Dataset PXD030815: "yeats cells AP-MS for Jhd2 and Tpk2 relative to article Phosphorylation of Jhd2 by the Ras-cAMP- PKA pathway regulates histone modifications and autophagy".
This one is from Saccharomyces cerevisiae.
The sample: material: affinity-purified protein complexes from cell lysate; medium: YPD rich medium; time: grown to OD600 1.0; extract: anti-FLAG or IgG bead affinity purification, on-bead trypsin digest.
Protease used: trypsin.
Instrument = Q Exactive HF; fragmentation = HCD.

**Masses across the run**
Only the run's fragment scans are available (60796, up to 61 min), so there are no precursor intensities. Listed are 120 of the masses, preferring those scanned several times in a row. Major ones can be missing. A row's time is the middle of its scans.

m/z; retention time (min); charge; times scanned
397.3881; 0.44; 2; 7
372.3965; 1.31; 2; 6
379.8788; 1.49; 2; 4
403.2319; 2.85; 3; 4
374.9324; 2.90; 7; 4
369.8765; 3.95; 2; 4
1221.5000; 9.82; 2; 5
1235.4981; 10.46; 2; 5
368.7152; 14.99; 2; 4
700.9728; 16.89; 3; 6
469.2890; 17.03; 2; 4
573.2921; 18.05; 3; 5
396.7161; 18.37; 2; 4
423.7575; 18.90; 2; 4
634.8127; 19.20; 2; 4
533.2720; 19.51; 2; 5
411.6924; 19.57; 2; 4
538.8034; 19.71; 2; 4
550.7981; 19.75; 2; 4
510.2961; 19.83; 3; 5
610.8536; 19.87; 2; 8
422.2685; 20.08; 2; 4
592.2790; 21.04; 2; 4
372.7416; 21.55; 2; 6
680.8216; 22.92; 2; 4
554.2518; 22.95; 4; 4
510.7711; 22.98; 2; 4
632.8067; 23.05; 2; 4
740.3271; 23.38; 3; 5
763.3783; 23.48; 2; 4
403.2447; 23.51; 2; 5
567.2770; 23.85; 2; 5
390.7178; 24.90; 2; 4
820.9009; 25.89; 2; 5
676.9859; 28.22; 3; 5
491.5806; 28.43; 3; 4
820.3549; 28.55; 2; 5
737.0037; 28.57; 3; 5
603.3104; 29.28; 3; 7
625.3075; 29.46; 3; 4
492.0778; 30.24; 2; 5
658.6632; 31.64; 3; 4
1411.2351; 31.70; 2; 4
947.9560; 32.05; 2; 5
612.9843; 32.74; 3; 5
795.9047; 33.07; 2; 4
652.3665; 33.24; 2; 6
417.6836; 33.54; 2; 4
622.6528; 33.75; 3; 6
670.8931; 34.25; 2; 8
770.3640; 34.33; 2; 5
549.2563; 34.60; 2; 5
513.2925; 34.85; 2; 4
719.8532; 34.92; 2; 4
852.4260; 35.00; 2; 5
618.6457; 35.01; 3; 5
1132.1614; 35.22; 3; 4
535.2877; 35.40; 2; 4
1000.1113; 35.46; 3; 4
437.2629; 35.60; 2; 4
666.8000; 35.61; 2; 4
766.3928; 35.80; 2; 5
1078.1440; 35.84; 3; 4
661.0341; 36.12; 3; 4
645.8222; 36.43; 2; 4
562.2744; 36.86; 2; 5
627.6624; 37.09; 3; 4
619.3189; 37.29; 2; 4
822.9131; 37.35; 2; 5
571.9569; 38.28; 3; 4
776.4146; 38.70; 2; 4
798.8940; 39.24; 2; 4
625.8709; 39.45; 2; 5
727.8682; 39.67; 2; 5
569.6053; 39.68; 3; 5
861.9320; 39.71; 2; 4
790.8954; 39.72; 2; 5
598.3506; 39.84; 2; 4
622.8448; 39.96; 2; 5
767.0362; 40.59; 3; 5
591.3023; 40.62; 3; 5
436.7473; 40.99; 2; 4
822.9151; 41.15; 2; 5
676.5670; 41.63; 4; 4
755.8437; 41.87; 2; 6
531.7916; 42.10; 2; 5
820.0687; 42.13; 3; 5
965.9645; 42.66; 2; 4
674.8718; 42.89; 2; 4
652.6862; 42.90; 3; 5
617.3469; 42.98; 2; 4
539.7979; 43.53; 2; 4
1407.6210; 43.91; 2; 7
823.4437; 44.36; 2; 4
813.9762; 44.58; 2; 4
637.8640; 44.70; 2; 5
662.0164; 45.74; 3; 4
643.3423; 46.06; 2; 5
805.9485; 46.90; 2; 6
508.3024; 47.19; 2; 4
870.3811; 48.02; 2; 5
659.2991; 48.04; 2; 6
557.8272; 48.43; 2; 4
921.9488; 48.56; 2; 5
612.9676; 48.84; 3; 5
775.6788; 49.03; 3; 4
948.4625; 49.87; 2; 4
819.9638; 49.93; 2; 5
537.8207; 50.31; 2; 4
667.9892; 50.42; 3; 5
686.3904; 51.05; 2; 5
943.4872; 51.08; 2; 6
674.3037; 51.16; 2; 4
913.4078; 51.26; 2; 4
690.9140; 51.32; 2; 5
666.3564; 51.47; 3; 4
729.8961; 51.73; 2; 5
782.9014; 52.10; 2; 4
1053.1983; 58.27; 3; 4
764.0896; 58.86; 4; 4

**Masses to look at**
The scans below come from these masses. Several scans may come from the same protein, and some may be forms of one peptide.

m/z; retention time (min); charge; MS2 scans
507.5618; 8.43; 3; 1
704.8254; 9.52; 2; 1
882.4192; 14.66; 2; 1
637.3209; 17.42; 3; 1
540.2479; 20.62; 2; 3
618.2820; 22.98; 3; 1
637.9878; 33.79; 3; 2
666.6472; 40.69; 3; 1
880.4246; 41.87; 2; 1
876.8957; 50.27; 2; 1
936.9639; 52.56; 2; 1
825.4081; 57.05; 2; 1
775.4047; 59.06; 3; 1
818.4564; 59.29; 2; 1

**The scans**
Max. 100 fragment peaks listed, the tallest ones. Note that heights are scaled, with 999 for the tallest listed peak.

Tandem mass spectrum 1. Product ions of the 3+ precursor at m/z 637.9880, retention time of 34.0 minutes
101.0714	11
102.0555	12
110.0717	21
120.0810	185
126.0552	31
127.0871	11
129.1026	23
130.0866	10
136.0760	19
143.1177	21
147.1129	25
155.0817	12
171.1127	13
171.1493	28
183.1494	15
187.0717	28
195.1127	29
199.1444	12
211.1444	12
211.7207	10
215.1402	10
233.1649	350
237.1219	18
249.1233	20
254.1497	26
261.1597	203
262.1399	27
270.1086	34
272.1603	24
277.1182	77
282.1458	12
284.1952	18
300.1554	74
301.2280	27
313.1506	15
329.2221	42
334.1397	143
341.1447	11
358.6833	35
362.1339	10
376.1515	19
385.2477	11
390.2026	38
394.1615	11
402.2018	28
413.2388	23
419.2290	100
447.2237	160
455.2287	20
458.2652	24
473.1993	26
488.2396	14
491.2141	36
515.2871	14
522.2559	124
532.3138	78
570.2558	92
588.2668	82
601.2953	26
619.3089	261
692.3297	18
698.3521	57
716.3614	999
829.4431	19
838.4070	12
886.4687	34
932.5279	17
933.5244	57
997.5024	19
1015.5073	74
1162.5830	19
Peptide matches: no reliable match

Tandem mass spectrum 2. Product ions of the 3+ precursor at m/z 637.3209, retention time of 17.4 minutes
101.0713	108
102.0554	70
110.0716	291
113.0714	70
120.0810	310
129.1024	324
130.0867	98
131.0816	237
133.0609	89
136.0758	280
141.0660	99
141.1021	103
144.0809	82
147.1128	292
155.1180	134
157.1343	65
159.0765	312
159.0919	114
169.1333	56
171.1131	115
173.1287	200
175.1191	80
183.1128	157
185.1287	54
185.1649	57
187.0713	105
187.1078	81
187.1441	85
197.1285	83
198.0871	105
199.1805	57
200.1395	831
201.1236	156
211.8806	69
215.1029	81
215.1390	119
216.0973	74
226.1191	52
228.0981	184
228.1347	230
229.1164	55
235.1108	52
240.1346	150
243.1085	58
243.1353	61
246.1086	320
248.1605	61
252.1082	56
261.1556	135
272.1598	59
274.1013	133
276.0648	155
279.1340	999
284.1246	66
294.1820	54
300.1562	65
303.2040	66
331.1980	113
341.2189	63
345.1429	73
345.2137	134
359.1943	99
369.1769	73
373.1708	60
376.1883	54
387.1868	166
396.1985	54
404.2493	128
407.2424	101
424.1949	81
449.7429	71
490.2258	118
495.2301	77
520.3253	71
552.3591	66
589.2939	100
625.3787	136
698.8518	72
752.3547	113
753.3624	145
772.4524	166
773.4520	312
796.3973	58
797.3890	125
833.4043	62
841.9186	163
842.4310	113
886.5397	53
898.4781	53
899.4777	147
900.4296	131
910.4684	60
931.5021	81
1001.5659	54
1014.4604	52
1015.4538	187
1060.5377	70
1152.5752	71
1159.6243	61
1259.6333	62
Peptide matches:
- NIATNHAQEGGNWLTGVK (confidence 90%)
Marked peaks:
- immonium Q, 101.0713
- immonium E, 102.0554
- immonium H, 110.0716
- y1-H2O, 129.1024
- y1-NH3, 130.0867
- y1, 147.1128
- immonium W, 159.0919
- a2, 200.1395
- b2, 228.1347
- int. LTG, 272.1598
- y3, 303.2040
- y4, 404.2493
- int. ATNH, 424.1949
- b9++, 490.2258
- y13++, 698.8518
- y15-H2O++, 797.3890
- b8-NH3, 833.4043
- y16++, 841.9186
- y9, 931.5021
- y10, 1060.5377
- y12, 1259.6333

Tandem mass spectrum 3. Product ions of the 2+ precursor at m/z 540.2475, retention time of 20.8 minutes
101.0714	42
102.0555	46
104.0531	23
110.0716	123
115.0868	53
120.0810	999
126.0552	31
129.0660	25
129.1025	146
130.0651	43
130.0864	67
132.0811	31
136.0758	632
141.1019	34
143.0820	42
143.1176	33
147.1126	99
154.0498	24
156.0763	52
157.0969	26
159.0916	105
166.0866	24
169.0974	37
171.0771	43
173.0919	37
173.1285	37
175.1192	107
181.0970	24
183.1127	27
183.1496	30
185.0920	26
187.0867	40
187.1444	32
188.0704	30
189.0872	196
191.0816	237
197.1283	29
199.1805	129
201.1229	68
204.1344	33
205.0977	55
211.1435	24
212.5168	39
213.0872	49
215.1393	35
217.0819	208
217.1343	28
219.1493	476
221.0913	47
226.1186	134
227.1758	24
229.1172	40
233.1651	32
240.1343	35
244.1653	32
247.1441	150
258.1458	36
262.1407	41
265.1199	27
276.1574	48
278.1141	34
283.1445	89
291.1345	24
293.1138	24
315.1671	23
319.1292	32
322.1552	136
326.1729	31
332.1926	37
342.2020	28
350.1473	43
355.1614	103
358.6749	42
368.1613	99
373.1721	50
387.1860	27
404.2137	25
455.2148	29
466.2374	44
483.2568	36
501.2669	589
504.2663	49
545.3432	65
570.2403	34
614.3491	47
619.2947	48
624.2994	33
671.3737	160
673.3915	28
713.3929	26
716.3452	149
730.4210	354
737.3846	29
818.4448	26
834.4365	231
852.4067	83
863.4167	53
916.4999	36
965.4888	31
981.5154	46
Peptide matches:
- SEFPDLEDK (confidence 90%)
Marked peaks:
- immonium E, 102.0555
- immonium F, 120.0810
- y1-H2O, 129.1025
- y1-NH3, 130.0864
- y1, 147.1126
- a2, 189.0872
- b2, 217.0819
- y2, 262.1407
- int. PDL, 326.1729
- y6++, 358.6749
- y3-H2O, 373.1721
- int. PDLE, 455.2148
- y4, 504.2663
- int. PDLED, 570.2403
- y5, 619.2947
- y6, 716.3452
- y7, 863.4167

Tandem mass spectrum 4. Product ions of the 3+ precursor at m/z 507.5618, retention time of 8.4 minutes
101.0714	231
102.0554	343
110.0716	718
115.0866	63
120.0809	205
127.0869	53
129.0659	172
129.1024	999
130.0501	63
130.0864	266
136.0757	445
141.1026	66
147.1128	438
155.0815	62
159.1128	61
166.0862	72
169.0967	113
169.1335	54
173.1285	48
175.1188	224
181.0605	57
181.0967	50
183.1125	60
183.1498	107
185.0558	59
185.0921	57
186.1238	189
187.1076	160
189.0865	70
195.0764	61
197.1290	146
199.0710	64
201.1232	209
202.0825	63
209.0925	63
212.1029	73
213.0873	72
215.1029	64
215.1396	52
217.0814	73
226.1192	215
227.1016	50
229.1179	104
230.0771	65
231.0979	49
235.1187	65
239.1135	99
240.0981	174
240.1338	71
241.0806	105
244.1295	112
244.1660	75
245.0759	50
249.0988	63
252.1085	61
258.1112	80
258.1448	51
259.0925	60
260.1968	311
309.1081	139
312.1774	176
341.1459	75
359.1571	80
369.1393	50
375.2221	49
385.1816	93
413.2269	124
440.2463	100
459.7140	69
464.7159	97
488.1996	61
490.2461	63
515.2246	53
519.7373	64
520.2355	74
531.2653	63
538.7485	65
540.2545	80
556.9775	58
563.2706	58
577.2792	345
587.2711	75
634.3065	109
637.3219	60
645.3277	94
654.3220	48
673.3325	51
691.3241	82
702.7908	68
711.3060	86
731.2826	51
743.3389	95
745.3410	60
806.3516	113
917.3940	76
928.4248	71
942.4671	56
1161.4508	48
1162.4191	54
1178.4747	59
Peptide matches:
- VDKDEQDNSDDLK (confidence 99%)
Marked peaks:
- immonium Q, 101.0714
- immonium E, 102.0554
- y1-H2O, 129.1024
- y1-NH3, 130.0864
- y1, 147.1128
- a2, 187.1076
- b2, 215.1029
- y2, 260.1968
- y3, 375.2221
- y4, 490.2461
- y5, 577.2792
- b5, 587.2711
- y6, 691.3241
- y12-NH3++, 702.7908
- y12++, 711.3060
- y7, 806.3516
- y8-NH3, 917.3940
- y10-NH3, 1161.4508
- y10, 1178.4747

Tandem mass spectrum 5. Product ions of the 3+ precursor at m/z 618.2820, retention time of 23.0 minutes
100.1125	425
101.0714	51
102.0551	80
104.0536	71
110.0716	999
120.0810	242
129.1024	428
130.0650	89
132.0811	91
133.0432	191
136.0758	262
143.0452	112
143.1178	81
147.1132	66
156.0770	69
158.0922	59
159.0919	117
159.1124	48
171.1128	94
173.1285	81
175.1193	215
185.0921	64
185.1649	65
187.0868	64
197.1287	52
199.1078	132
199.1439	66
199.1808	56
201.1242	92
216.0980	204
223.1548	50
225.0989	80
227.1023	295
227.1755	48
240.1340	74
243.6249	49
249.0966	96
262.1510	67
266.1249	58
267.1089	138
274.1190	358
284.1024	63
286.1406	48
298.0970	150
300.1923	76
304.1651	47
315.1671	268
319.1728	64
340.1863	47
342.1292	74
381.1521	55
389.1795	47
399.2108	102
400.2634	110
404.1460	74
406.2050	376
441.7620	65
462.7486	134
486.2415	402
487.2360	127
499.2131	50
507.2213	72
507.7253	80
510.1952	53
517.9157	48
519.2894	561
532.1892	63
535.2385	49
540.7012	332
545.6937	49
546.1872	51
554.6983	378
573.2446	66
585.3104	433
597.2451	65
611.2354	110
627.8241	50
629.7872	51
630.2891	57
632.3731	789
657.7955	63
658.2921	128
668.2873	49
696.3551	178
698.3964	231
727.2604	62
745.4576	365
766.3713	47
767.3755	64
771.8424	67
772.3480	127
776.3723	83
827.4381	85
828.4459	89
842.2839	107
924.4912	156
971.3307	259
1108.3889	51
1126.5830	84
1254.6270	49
Peptide matches:
- DWC(cam)HQDEHLLLSSGR (confidence 99%)
Marked peaks:
- immonium Q, 101.0714
- immonium E, 102.0551
- immonium H, 110.0716
- immonium C(cam), 133.0432
- y1-NH3, 158.0922
- immonium W, 159.0919
- int. LS-CO, 173.1285
- y1, 175.1193
- int. LL-CO, 199.1808
- int. LS, 201.1242
- int. LL, 227.1755
- int. EH-H2O, 249.0966
- int. HQ, 266.1249
- int. EH, 267.1089
- a2, 274.1190
- b2-H2O, 284.1024
- int. C(cam)H, 298.0970
- y3, 319.1728
- int. HQD, 381.1521
- y4-NH3, 389.1795
- y4, 406.2050
- y8++, 441.7620
- int. HQDE, 510.1952
- y13+++, 517.9157
- y5, 519.2894
- b8-H2O++, 545.6937
- b8-NH3++, 546.1872
- b8++, 554.6983
- b9++, 611.2354
- y11++, 627.8241
- y6, 632.3731
- y12++, 696.3551
- b5, 727.2604
- y7, 745.4576
- y13++, 776.3723
- b6, 842.2839
- b7, 971.3307
- b8, 1108.3889
- y10, 1126.5830

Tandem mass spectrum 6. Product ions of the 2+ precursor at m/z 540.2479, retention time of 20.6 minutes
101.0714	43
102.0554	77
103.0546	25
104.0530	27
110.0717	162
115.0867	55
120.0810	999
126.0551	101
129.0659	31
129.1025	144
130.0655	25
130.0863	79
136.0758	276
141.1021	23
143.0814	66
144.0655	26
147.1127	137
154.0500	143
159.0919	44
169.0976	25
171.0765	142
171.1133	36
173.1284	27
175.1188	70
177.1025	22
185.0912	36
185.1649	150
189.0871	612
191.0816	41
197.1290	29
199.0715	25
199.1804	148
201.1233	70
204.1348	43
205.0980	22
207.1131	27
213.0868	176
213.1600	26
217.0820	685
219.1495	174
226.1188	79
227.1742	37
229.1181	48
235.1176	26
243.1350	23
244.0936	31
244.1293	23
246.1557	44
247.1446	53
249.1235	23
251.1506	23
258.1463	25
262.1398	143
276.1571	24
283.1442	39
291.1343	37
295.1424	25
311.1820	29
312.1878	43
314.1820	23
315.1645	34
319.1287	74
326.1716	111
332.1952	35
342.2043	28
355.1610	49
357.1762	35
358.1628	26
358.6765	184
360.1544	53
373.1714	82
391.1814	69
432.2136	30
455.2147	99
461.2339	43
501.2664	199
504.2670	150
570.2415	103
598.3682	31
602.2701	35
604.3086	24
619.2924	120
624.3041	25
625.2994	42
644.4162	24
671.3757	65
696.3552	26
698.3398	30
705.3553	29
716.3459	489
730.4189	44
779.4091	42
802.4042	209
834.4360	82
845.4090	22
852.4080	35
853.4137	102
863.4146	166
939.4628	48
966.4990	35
Same precursor as scan 3 and at about the same time. Shared peaks include scan 3's b2, y1, y2, y4, y5, y6, y6++ and y7.
Peptide matches:
- SEFPDLEDK (confidence 99%)
Marked peaks:
- immonium E, 102.0554
- immonium F, 120.0810
- y1-H2O, 129.1025
- y1-NH3, 130.0863
- y1, 147.1127
- int. PD-CO, 185.0912
- a2, 189.0871
- b2-H2O, 199.0715
- int. DL-CO, 201.1233
- int. PD, 213.0868
- b2, 217.0820
- int. DL, 229.1181
- int. LE, 243.1350
- y2-H2O, 244.1293
- y2, 262.1398
- int. PDL, 326.1716
- int. DLE, 358.1628
- y6++, 358.6765
- int. FPD, 360.1544
- y3-H2O, 373.1714
- y3, 391.1814
- y7++, 432.2136
- int. PDLE, 455.2147
- y4, 504.2670
- int. PDLED, 570.2415
- y5-NH3, 602.2701
- y5, 619.2924
- y6-H2O, 698.3398
- y6, 716.3459
- y7-H2O, 845.4090
- y7, 863.4146

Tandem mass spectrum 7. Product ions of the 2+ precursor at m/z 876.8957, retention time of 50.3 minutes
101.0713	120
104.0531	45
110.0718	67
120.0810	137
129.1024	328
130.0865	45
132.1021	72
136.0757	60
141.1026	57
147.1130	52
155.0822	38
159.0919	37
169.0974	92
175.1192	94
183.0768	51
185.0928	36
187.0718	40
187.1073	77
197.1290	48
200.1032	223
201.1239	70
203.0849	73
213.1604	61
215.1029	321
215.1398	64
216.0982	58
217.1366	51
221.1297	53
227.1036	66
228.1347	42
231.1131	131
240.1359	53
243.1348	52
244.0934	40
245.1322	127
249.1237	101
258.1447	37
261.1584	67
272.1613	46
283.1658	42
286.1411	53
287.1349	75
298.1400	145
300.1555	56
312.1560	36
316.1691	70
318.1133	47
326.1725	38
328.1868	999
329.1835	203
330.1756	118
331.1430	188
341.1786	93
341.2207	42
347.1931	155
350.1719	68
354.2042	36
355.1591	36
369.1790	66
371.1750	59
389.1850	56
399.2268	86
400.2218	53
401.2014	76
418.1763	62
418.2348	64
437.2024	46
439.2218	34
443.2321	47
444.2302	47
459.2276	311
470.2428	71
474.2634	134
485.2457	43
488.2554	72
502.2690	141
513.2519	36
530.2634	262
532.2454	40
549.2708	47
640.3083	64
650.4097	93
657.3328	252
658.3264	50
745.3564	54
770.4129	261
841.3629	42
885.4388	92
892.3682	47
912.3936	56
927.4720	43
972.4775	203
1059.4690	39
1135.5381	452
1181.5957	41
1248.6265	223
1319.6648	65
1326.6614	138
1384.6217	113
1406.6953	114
Peptide matches:
- APEAPDLFAC(cam)ASFDNK (confidence 80%)
Marked peaks:
- immonium F, 120.0810
- y1-H2O, 129.1024
- y1-NH3, 130.0865
- a2, 141.1026
- y1, 147.1130
- b2, 169.0974
- y2, 261.1584
- b3, 298.1400
- b4, 369.1790
- y7, 841.3629
- y8, 912.3936
- y9, 1059.4690
- y12, 1384.6217

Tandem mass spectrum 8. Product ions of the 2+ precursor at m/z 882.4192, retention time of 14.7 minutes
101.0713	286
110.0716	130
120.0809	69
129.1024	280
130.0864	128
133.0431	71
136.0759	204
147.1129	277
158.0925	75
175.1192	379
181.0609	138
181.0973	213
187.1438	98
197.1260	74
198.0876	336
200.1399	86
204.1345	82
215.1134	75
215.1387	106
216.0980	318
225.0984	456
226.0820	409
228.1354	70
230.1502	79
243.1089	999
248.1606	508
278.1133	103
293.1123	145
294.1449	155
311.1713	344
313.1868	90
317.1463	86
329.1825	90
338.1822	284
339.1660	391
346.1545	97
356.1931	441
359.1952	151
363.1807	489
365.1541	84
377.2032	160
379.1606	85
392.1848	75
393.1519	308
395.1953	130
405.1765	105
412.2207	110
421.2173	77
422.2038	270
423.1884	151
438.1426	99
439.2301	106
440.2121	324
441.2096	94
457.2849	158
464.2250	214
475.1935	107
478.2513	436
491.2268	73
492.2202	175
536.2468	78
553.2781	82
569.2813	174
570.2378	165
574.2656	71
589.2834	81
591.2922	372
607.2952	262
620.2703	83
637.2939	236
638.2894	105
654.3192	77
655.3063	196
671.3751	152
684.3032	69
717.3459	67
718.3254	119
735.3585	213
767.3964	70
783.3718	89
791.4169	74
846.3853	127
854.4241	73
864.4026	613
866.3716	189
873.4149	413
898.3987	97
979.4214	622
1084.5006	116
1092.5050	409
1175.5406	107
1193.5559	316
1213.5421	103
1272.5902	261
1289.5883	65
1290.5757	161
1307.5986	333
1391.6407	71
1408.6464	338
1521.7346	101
Peptide matches:
- QNLTNTLDEQETETK (confidence 99%)
Marked peaks:
- a1, 101.0713
- y1-H2O, 129.1024
- y1-NH3, 130.0864
- y1, 147.1129
- int. LT-CO, 187.1438
- int. TN-H2O, 198.0876
- int. NL-CO, 200.1399
- a2, 215.1134
- int. LT, 215.1387
- int. TN, 216.0980
- b2-H2O, 225.0984
- b2-NH3, 226.0820
- int. NL, 228.1354
- y2-H2O, 230.1502
- b2, 243.1089
- y2, 248.1606
- int. NLT-H2O, 311.1713
- int. TNT, 317.1463
- int. NLT, 329.1825
- b3-H2O, 338.1822
- b3-NH3, 339.1660
- b3, 356.1931
- y3-H2O, 359.1952
- y3, 377.2032
- b4-H2O, 439.2301
- b4-NH3, 440.2121
- y4, 478.2513
- b5-H2O, 553.2781
- y5-H2O, 589.2834
- y5, 607.2952
- b6-H2O, 654.3192
- b6-NH3, 655.3063
- y6-H2O, 717.3459
- y6-NH3, 718.3254
- y6, 735.3585
- y7-H2O, 846.3853
- y7, 864.4026
- prec-H2O++, 873.4149
- y8, 979.4214
- y9, 1092.5050
- y10-H2O, 1175.5406
- y10, 1193.5559
- y11-H2O, 1289.5883
- y11-NH3, 1290.5757
- y11, 1307.5986
- y12, 1408.6464
- y13, 1521.7346

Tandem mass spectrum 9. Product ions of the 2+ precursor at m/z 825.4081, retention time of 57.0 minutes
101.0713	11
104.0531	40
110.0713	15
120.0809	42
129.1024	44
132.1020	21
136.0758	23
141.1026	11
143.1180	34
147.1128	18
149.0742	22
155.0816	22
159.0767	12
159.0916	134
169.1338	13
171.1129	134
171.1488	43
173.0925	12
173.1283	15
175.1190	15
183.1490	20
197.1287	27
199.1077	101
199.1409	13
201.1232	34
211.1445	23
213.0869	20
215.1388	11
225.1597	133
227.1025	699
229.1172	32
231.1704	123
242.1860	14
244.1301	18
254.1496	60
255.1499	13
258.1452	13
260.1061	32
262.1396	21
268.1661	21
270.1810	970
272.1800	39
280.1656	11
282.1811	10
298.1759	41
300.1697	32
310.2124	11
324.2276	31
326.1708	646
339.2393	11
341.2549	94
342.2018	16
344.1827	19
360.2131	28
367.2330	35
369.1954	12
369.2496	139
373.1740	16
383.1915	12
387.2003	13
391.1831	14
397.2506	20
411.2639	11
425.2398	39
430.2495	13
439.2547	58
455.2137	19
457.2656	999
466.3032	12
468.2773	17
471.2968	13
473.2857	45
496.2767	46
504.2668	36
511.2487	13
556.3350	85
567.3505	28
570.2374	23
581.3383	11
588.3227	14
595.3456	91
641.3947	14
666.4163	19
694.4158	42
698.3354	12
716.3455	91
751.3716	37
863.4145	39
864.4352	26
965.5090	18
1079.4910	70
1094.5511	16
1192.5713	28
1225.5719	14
Against scan 6, the neutral mass is about 570.32 Da heavier. Shared peaks include that scan's y1, y2, y3, y4, y6 and y7.
Peptide matches:
- ASIWLSEFPDLEDK (confidence 90%)
Marked peaks:
- immonium F, 120.0809
- y1-H2O, 129.1024
- y1, 147.1128
- b2, 159.0767
- immonium W, 159.0916
- y2-H2O, 244.1301
- b3-H2O, 254.1496
- y2, 262.1396
- y3-H2O, 373.1740
- y3, 391.1831
- y4, 504.2668
- y6-H2O, 698.3354
- y6, 716.3455
- y7, 863.4145
- y9, 1079.4910
- y10, 1192.5713

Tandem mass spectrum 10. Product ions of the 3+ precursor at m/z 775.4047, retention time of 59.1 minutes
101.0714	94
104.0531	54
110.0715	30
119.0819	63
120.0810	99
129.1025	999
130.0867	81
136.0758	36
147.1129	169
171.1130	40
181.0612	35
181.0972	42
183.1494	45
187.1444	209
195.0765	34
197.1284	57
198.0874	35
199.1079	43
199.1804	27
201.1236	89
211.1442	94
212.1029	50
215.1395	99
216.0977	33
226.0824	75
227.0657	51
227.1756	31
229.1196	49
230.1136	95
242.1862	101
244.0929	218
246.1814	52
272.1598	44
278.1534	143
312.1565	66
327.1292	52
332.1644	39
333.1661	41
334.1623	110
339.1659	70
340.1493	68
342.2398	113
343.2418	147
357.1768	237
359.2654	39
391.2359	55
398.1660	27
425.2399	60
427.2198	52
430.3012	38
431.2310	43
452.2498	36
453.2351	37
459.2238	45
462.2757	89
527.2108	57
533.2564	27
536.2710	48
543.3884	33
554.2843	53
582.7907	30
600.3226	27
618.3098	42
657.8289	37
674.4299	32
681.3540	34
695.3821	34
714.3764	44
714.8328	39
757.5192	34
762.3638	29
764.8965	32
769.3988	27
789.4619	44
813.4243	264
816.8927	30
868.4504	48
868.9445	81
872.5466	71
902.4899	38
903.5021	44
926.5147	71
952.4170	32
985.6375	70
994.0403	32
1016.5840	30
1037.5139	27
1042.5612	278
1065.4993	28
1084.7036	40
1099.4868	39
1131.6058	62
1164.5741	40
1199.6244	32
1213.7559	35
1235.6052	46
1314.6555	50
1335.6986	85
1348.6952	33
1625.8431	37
Peptide matches:
- QDLLTQPTIDC(cam)LHDLVALMK (confidence 99%)
Marked peaks:
- a1, 101.0714
- immonium M, 104.0531
- immonium H, 110.0715
- y1-H2O, 129.1025
- y1-NH3, 130.0867
- y1, 147.1129
- a2, 216.0977
- b2-H2O, 226.0824
- b2-NH3, 227.0657
- b2, 244.0929
- y2, 278.1534
- b3-H2O, 339.1659
- b3-NH3, 340.1493
- b3, 357.1768
- y3, 391.2359
- int. PTID, 427.2198
- b4-H2O, 452.2498
- b4-NH3, 453.2351
- y4, 462.2757
- b5-NH3, 554.2843
- y10++, 600.3226
- y11++, 657.8289
- y6, 674.4299
- b6-H2O, 681.3540
- y12++, 714.3764
- y13++, 764.8965
- prec-H2O+++, 769.3988
- y7, 789.4619
- y14++, 813.4243
- b14-H2O++, 816.8927
- y15-H2O++, 868.4504
- y15-NH3++, 868.9445
- y8, 926.5147
- y10, 1199.6244
- y11, 1314.6555
- y14, 1625.8431

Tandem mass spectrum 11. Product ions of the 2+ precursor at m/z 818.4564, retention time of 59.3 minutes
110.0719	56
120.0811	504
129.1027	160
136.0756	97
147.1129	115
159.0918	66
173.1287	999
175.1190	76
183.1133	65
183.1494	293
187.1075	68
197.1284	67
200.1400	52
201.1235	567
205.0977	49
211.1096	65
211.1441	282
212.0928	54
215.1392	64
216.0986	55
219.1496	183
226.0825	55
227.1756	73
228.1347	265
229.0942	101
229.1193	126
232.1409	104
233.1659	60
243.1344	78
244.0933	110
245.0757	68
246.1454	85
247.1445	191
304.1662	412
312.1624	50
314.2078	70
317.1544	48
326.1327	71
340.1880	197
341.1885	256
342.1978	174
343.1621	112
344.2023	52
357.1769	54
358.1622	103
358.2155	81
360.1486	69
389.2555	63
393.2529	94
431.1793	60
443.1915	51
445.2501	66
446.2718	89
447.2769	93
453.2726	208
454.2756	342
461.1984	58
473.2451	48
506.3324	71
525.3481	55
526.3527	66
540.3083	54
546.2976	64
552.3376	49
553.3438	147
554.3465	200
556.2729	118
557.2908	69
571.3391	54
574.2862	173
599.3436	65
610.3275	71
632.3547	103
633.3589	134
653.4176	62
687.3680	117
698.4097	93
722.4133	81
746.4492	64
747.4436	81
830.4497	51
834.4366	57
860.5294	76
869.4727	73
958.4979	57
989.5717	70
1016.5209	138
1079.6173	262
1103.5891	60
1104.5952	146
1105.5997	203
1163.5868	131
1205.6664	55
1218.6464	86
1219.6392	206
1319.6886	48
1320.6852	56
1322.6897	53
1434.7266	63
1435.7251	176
Peptide matches:
- SLLNEPLFSEIFVK (confidence 99%)
Marked peaks:
- immonium F, 120.0811
- y1-H2O, 129.1027
- y1, 147.1129
- a2, 173.1287
- b2-H2O, 183.1133
- b2, 201.1235
- b3, 314.2078
- int. EPL, 340.1880
- int. LNE, 357.1769
- int. PLF, 358.2155
- y3, 393.2529
- y4, 506.3324
- y9++, 540.3083
- b5, 557.2908
- int. PLFSE, 574.2862
- int. PLFSEI, 687.3680
- y6, 722.4133
- y7, 869.4727
- y9, 1079.6173
- y11, 1322.6897

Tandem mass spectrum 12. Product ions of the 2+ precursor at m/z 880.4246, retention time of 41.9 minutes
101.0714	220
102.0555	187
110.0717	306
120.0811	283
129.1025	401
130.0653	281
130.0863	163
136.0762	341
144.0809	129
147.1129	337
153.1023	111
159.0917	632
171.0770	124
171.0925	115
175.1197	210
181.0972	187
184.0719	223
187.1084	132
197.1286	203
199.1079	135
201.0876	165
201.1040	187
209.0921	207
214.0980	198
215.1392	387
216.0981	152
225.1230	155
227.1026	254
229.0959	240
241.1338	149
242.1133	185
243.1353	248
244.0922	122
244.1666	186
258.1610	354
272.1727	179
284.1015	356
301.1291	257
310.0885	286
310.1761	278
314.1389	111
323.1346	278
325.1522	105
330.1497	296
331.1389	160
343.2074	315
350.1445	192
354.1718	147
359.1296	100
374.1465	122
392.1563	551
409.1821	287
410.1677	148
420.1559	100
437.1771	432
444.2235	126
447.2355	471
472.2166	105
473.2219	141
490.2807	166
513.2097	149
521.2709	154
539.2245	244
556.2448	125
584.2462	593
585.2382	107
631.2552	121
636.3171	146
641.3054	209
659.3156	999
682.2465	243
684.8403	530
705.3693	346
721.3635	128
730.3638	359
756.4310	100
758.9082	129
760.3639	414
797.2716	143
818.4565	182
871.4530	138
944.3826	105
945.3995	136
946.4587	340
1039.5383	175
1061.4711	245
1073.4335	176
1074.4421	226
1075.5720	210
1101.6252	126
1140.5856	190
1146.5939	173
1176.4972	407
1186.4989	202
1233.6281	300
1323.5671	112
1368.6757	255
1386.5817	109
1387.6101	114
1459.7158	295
Peptide matches:
- WNPESAEQLSQFPAR (confidence 99%)
Marked peaks:
- immonium Q, 101.0714
- immonium E, 102.0555
- immonium F, 120.0811
- immonium W, 159.0917
- y1, 175.1197
- b2-NH3, 284.1015
- b2, 301.1291
- y3, 343.2074
- y4, 490.2807
- y6, 705.3693
- y13-H2O++, 721.3635
- y13++, 730.3638
- y7, 818.4565
- y9, 1075.5720
- y10, 1146.5939
- y11, 1233.6281
- y13, 1459.7158

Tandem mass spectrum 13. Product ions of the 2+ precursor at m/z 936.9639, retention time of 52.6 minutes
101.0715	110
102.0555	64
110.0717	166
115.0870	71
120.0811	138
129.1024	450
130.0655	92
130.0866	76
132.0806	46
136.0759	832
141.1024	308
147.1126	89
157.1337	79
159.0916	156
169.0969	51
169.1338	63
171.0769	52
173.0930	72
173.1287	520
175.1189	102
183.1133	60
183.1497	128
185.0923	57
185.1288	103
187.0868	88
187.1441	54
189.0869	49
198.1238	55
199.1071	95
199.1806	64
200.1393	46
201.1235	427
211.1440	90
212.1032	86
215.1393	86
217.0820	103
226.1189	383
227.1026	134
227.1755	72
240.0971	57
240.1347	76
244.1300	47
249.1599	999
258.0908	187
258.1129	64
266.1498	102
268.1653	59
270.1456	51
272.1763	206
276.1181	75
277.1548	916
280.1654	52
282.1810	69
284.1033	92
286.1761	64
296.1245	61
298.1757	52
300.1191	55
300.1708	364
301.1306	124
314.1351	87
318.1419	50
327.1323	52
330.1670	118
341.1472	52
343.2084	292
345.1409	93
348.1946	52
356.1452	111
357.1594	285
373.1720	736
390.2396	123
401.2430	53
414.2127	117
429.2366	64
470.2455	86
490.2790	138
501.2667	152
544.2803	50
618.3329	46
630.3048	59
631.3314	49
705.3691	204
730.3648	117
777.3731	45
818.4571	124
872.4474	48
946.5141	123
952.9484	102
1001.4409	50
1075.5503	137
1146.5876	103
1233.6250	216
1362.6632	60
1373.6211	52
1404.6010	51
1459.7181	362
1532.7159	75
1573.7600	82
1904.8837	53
Relative to scan 12, the neutral mass is about 113.08 Da heavier. Shared peaks include scan 12's y4, y6, y7, y9, y10, y11, y13 and y13++. Moved by the same mass: scan 12's b2 to 414.2127 (b3 here).
Peptide matches:
- LWNPESAEQLSQFPAR (confidence 99%)
Marked peaks:
- immonium Q, 101.0715
- immonium E, 102.0555
- immonium F, 120.0811
- immonium W, 159.0916
- y1, 175.1189
- a2, 272.1763
- int. PES-H2O, 296.1245
- b2, 300.1708
- int. PES, 314.1351
- int. NPE, 341.1472
- y3, 343.2084
- b3, 414.2127
- y4, 490.2790
- y5, 618.3329
- y6, 705.3691
- y13++, 730.3648
- y7, 818.4571
- y8, 946.5141
- y9, 1075.5503
- y10, 1146.5876
- y11, 1233.6250
- y12, 1362.6632
- y13, 1459.7181
- y14, 1573.7600

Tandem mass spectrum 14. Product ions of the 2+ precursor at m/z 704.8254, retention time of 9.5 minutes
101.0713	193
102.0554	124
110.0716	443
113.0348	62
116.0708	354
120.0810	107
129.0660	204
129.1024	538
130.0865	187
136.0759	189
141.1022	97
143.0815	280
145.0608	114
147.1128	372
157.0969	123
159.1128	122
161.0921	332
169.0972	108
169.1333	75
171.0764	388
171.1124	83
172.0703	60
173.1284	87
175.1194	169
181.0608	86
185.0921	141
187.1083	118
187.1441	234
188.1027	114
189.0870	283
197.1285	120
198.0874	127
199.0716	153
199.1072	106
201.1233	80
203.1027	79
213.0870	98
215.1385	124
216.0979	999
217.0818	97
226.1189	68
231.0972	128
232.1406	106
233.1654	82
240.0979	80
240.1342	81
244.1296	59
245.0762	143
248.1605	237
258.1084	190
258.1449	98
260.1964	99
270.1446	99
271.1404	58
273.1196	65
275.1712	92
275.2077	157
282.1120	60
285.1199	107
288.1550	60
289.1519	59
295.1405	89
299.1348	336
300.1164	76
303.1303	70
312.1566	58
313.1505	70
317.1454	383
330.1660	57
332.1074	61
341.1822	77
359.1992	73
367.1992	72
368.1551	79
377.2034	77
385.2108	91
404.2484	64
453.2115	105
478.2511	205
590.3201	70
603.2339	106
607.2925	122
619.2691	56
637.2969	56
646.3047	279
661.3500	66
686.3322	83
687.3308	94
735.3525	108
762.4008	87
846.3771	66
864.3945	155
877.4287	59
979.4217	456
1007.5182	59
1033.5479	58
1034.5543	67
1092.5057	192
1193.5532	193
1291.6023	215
Against scan 8, the neutral mass is about 355.19 Da lighter. Recurring here: that scan's y3, y4, y5, y6, y7, y8, y9 and y10.
Peptide matches:
- TNTLDEQETETK (confidence 99%)
Marked peaks:
- immonium Q, 101.0713
- immonium E, 102.0554
- y1-H2O, 129.1024
- y1-NH3, 130.0865
- y1, 147.1128
- a2, 188.1027
- b2-H2O, 198.0874
- b2-NH3, 199.0716
- b2, 216.0979
- y2, 248.1605
- a3, 289.1519
- b3-H2O, 299.1348
- b3-NH3, 300.1164
- int. TLD-H2O, 312.1566
- b3, 317.1454
- int. TLD, 330.1660
- y3, 377.2034
- y4, 478.2511
- y5, 607.2925
- y6, 735.3525
- y7-H2O, 846.3771
- y7, 864.3945
- y8, 979.4217
- y9, 1092.5057
- y10, 1193.5532

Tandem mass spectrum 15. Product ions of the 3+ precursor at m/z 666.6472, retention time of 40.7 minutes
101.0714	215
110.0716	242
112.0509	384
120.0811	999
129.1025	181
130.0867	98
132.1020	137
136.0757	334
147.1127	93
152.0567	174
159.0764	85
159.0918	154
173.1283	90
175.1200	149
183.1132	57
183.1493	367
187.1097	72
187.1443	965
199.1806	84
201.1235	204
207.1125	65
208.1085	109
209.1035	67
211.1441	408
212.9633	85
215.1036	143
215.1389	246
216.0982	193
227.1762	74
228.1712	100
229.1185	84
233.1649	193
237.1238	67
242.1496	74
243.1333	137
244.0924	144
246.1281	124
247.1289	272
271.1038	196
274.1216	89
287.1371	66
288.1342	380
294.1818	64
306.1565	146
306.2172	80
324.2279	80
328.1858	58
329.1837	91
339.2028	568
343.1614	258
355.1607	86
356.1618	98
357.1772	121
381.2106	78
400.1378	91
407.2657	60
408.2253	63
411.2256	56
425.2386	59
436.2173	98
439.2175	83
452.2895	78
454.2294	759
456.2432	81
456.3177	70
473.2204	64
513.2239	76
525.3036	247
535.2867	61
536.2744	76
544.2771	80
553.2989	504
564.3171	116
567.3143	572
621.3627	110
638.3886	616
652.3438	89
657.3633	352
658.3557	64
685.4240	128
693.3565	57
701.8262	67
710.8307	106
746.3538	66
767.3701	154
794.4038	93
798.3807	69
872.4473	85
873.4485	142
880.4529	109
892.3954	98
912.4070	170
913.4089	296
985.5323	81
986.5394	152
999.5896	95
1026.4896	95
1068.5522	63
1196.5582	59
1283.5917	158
Peptide matches:
- TIYEAHSEC(cam)LTEFIER (confidence 99%)
Marked peaks:
- immonium H, 110.0716
- immonium F, 120.0811
- immonium Y, 136.0757
- y1, 175.1200
- a2, 187.1443
- b2, 215.1389
- y2-NH3, 287.1371
- y4, 564.3171
- y5, 693.3565
- y11-H2O++, 701.8262
- y11++, 710.8307
- y12++, 746.3538
- y6, 794.4038
- y14++, 892.3954
- b15++, 912.4070
- b8-H2O, 913.4089
- y9, 1196.5582
- y10, 1283.5917

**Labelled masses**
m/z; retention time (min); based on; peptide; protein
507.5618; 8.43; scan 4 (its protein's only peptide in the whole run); VDKDEQDNSDDLK; YGR237C (rests on one peptide)
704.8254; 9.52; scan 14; TNTLDEQETETK; SEC31
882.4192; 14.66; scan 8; QNLTNTLDEQETETK; SEC31
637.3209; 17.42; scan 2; NIATNHAQEGGNWLTGVK; SEC31
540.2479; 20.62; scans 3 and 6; SEFPDLEDK; SEC31
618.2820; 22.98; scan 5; DWC(cam)HQDEHLLLSSGR; SEC31
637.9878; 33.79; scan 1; unassigned; -
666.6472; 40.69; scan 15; TIYEAHSEC(cam)LTEFIER; SEC31
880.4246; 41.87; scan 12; WNPESAEQLSQFPAR; SEC31
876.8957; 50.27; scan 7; APEAPDLFAC(cam)ASFDNK (uncertain); SEC31, if the peptide is right
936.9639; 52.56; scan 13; LWNPESAEQLSQFPAR; SEC31
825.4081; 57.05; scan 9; ASIWLSEFPDLEDK; SEC31
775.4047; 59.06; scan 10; QDLLTQPTIDC(cam)LHDLVALMK; SEC31
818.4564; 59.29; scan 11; SLLNEPLFSEIFVK; POL5

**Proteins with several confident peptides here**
- Scans 2, 3, 5, 6, 8, 9, 10, 12, 13, 14 and 15: 10 peptides of Protein transport protein SEC31 (SEC31, P38968). These scans cover residues 264-278, 284-299, 331-345, 645-658, 665-680, 1213-1232 and 1245-1262 of its 1273 residues. Scan 7 may belong here too.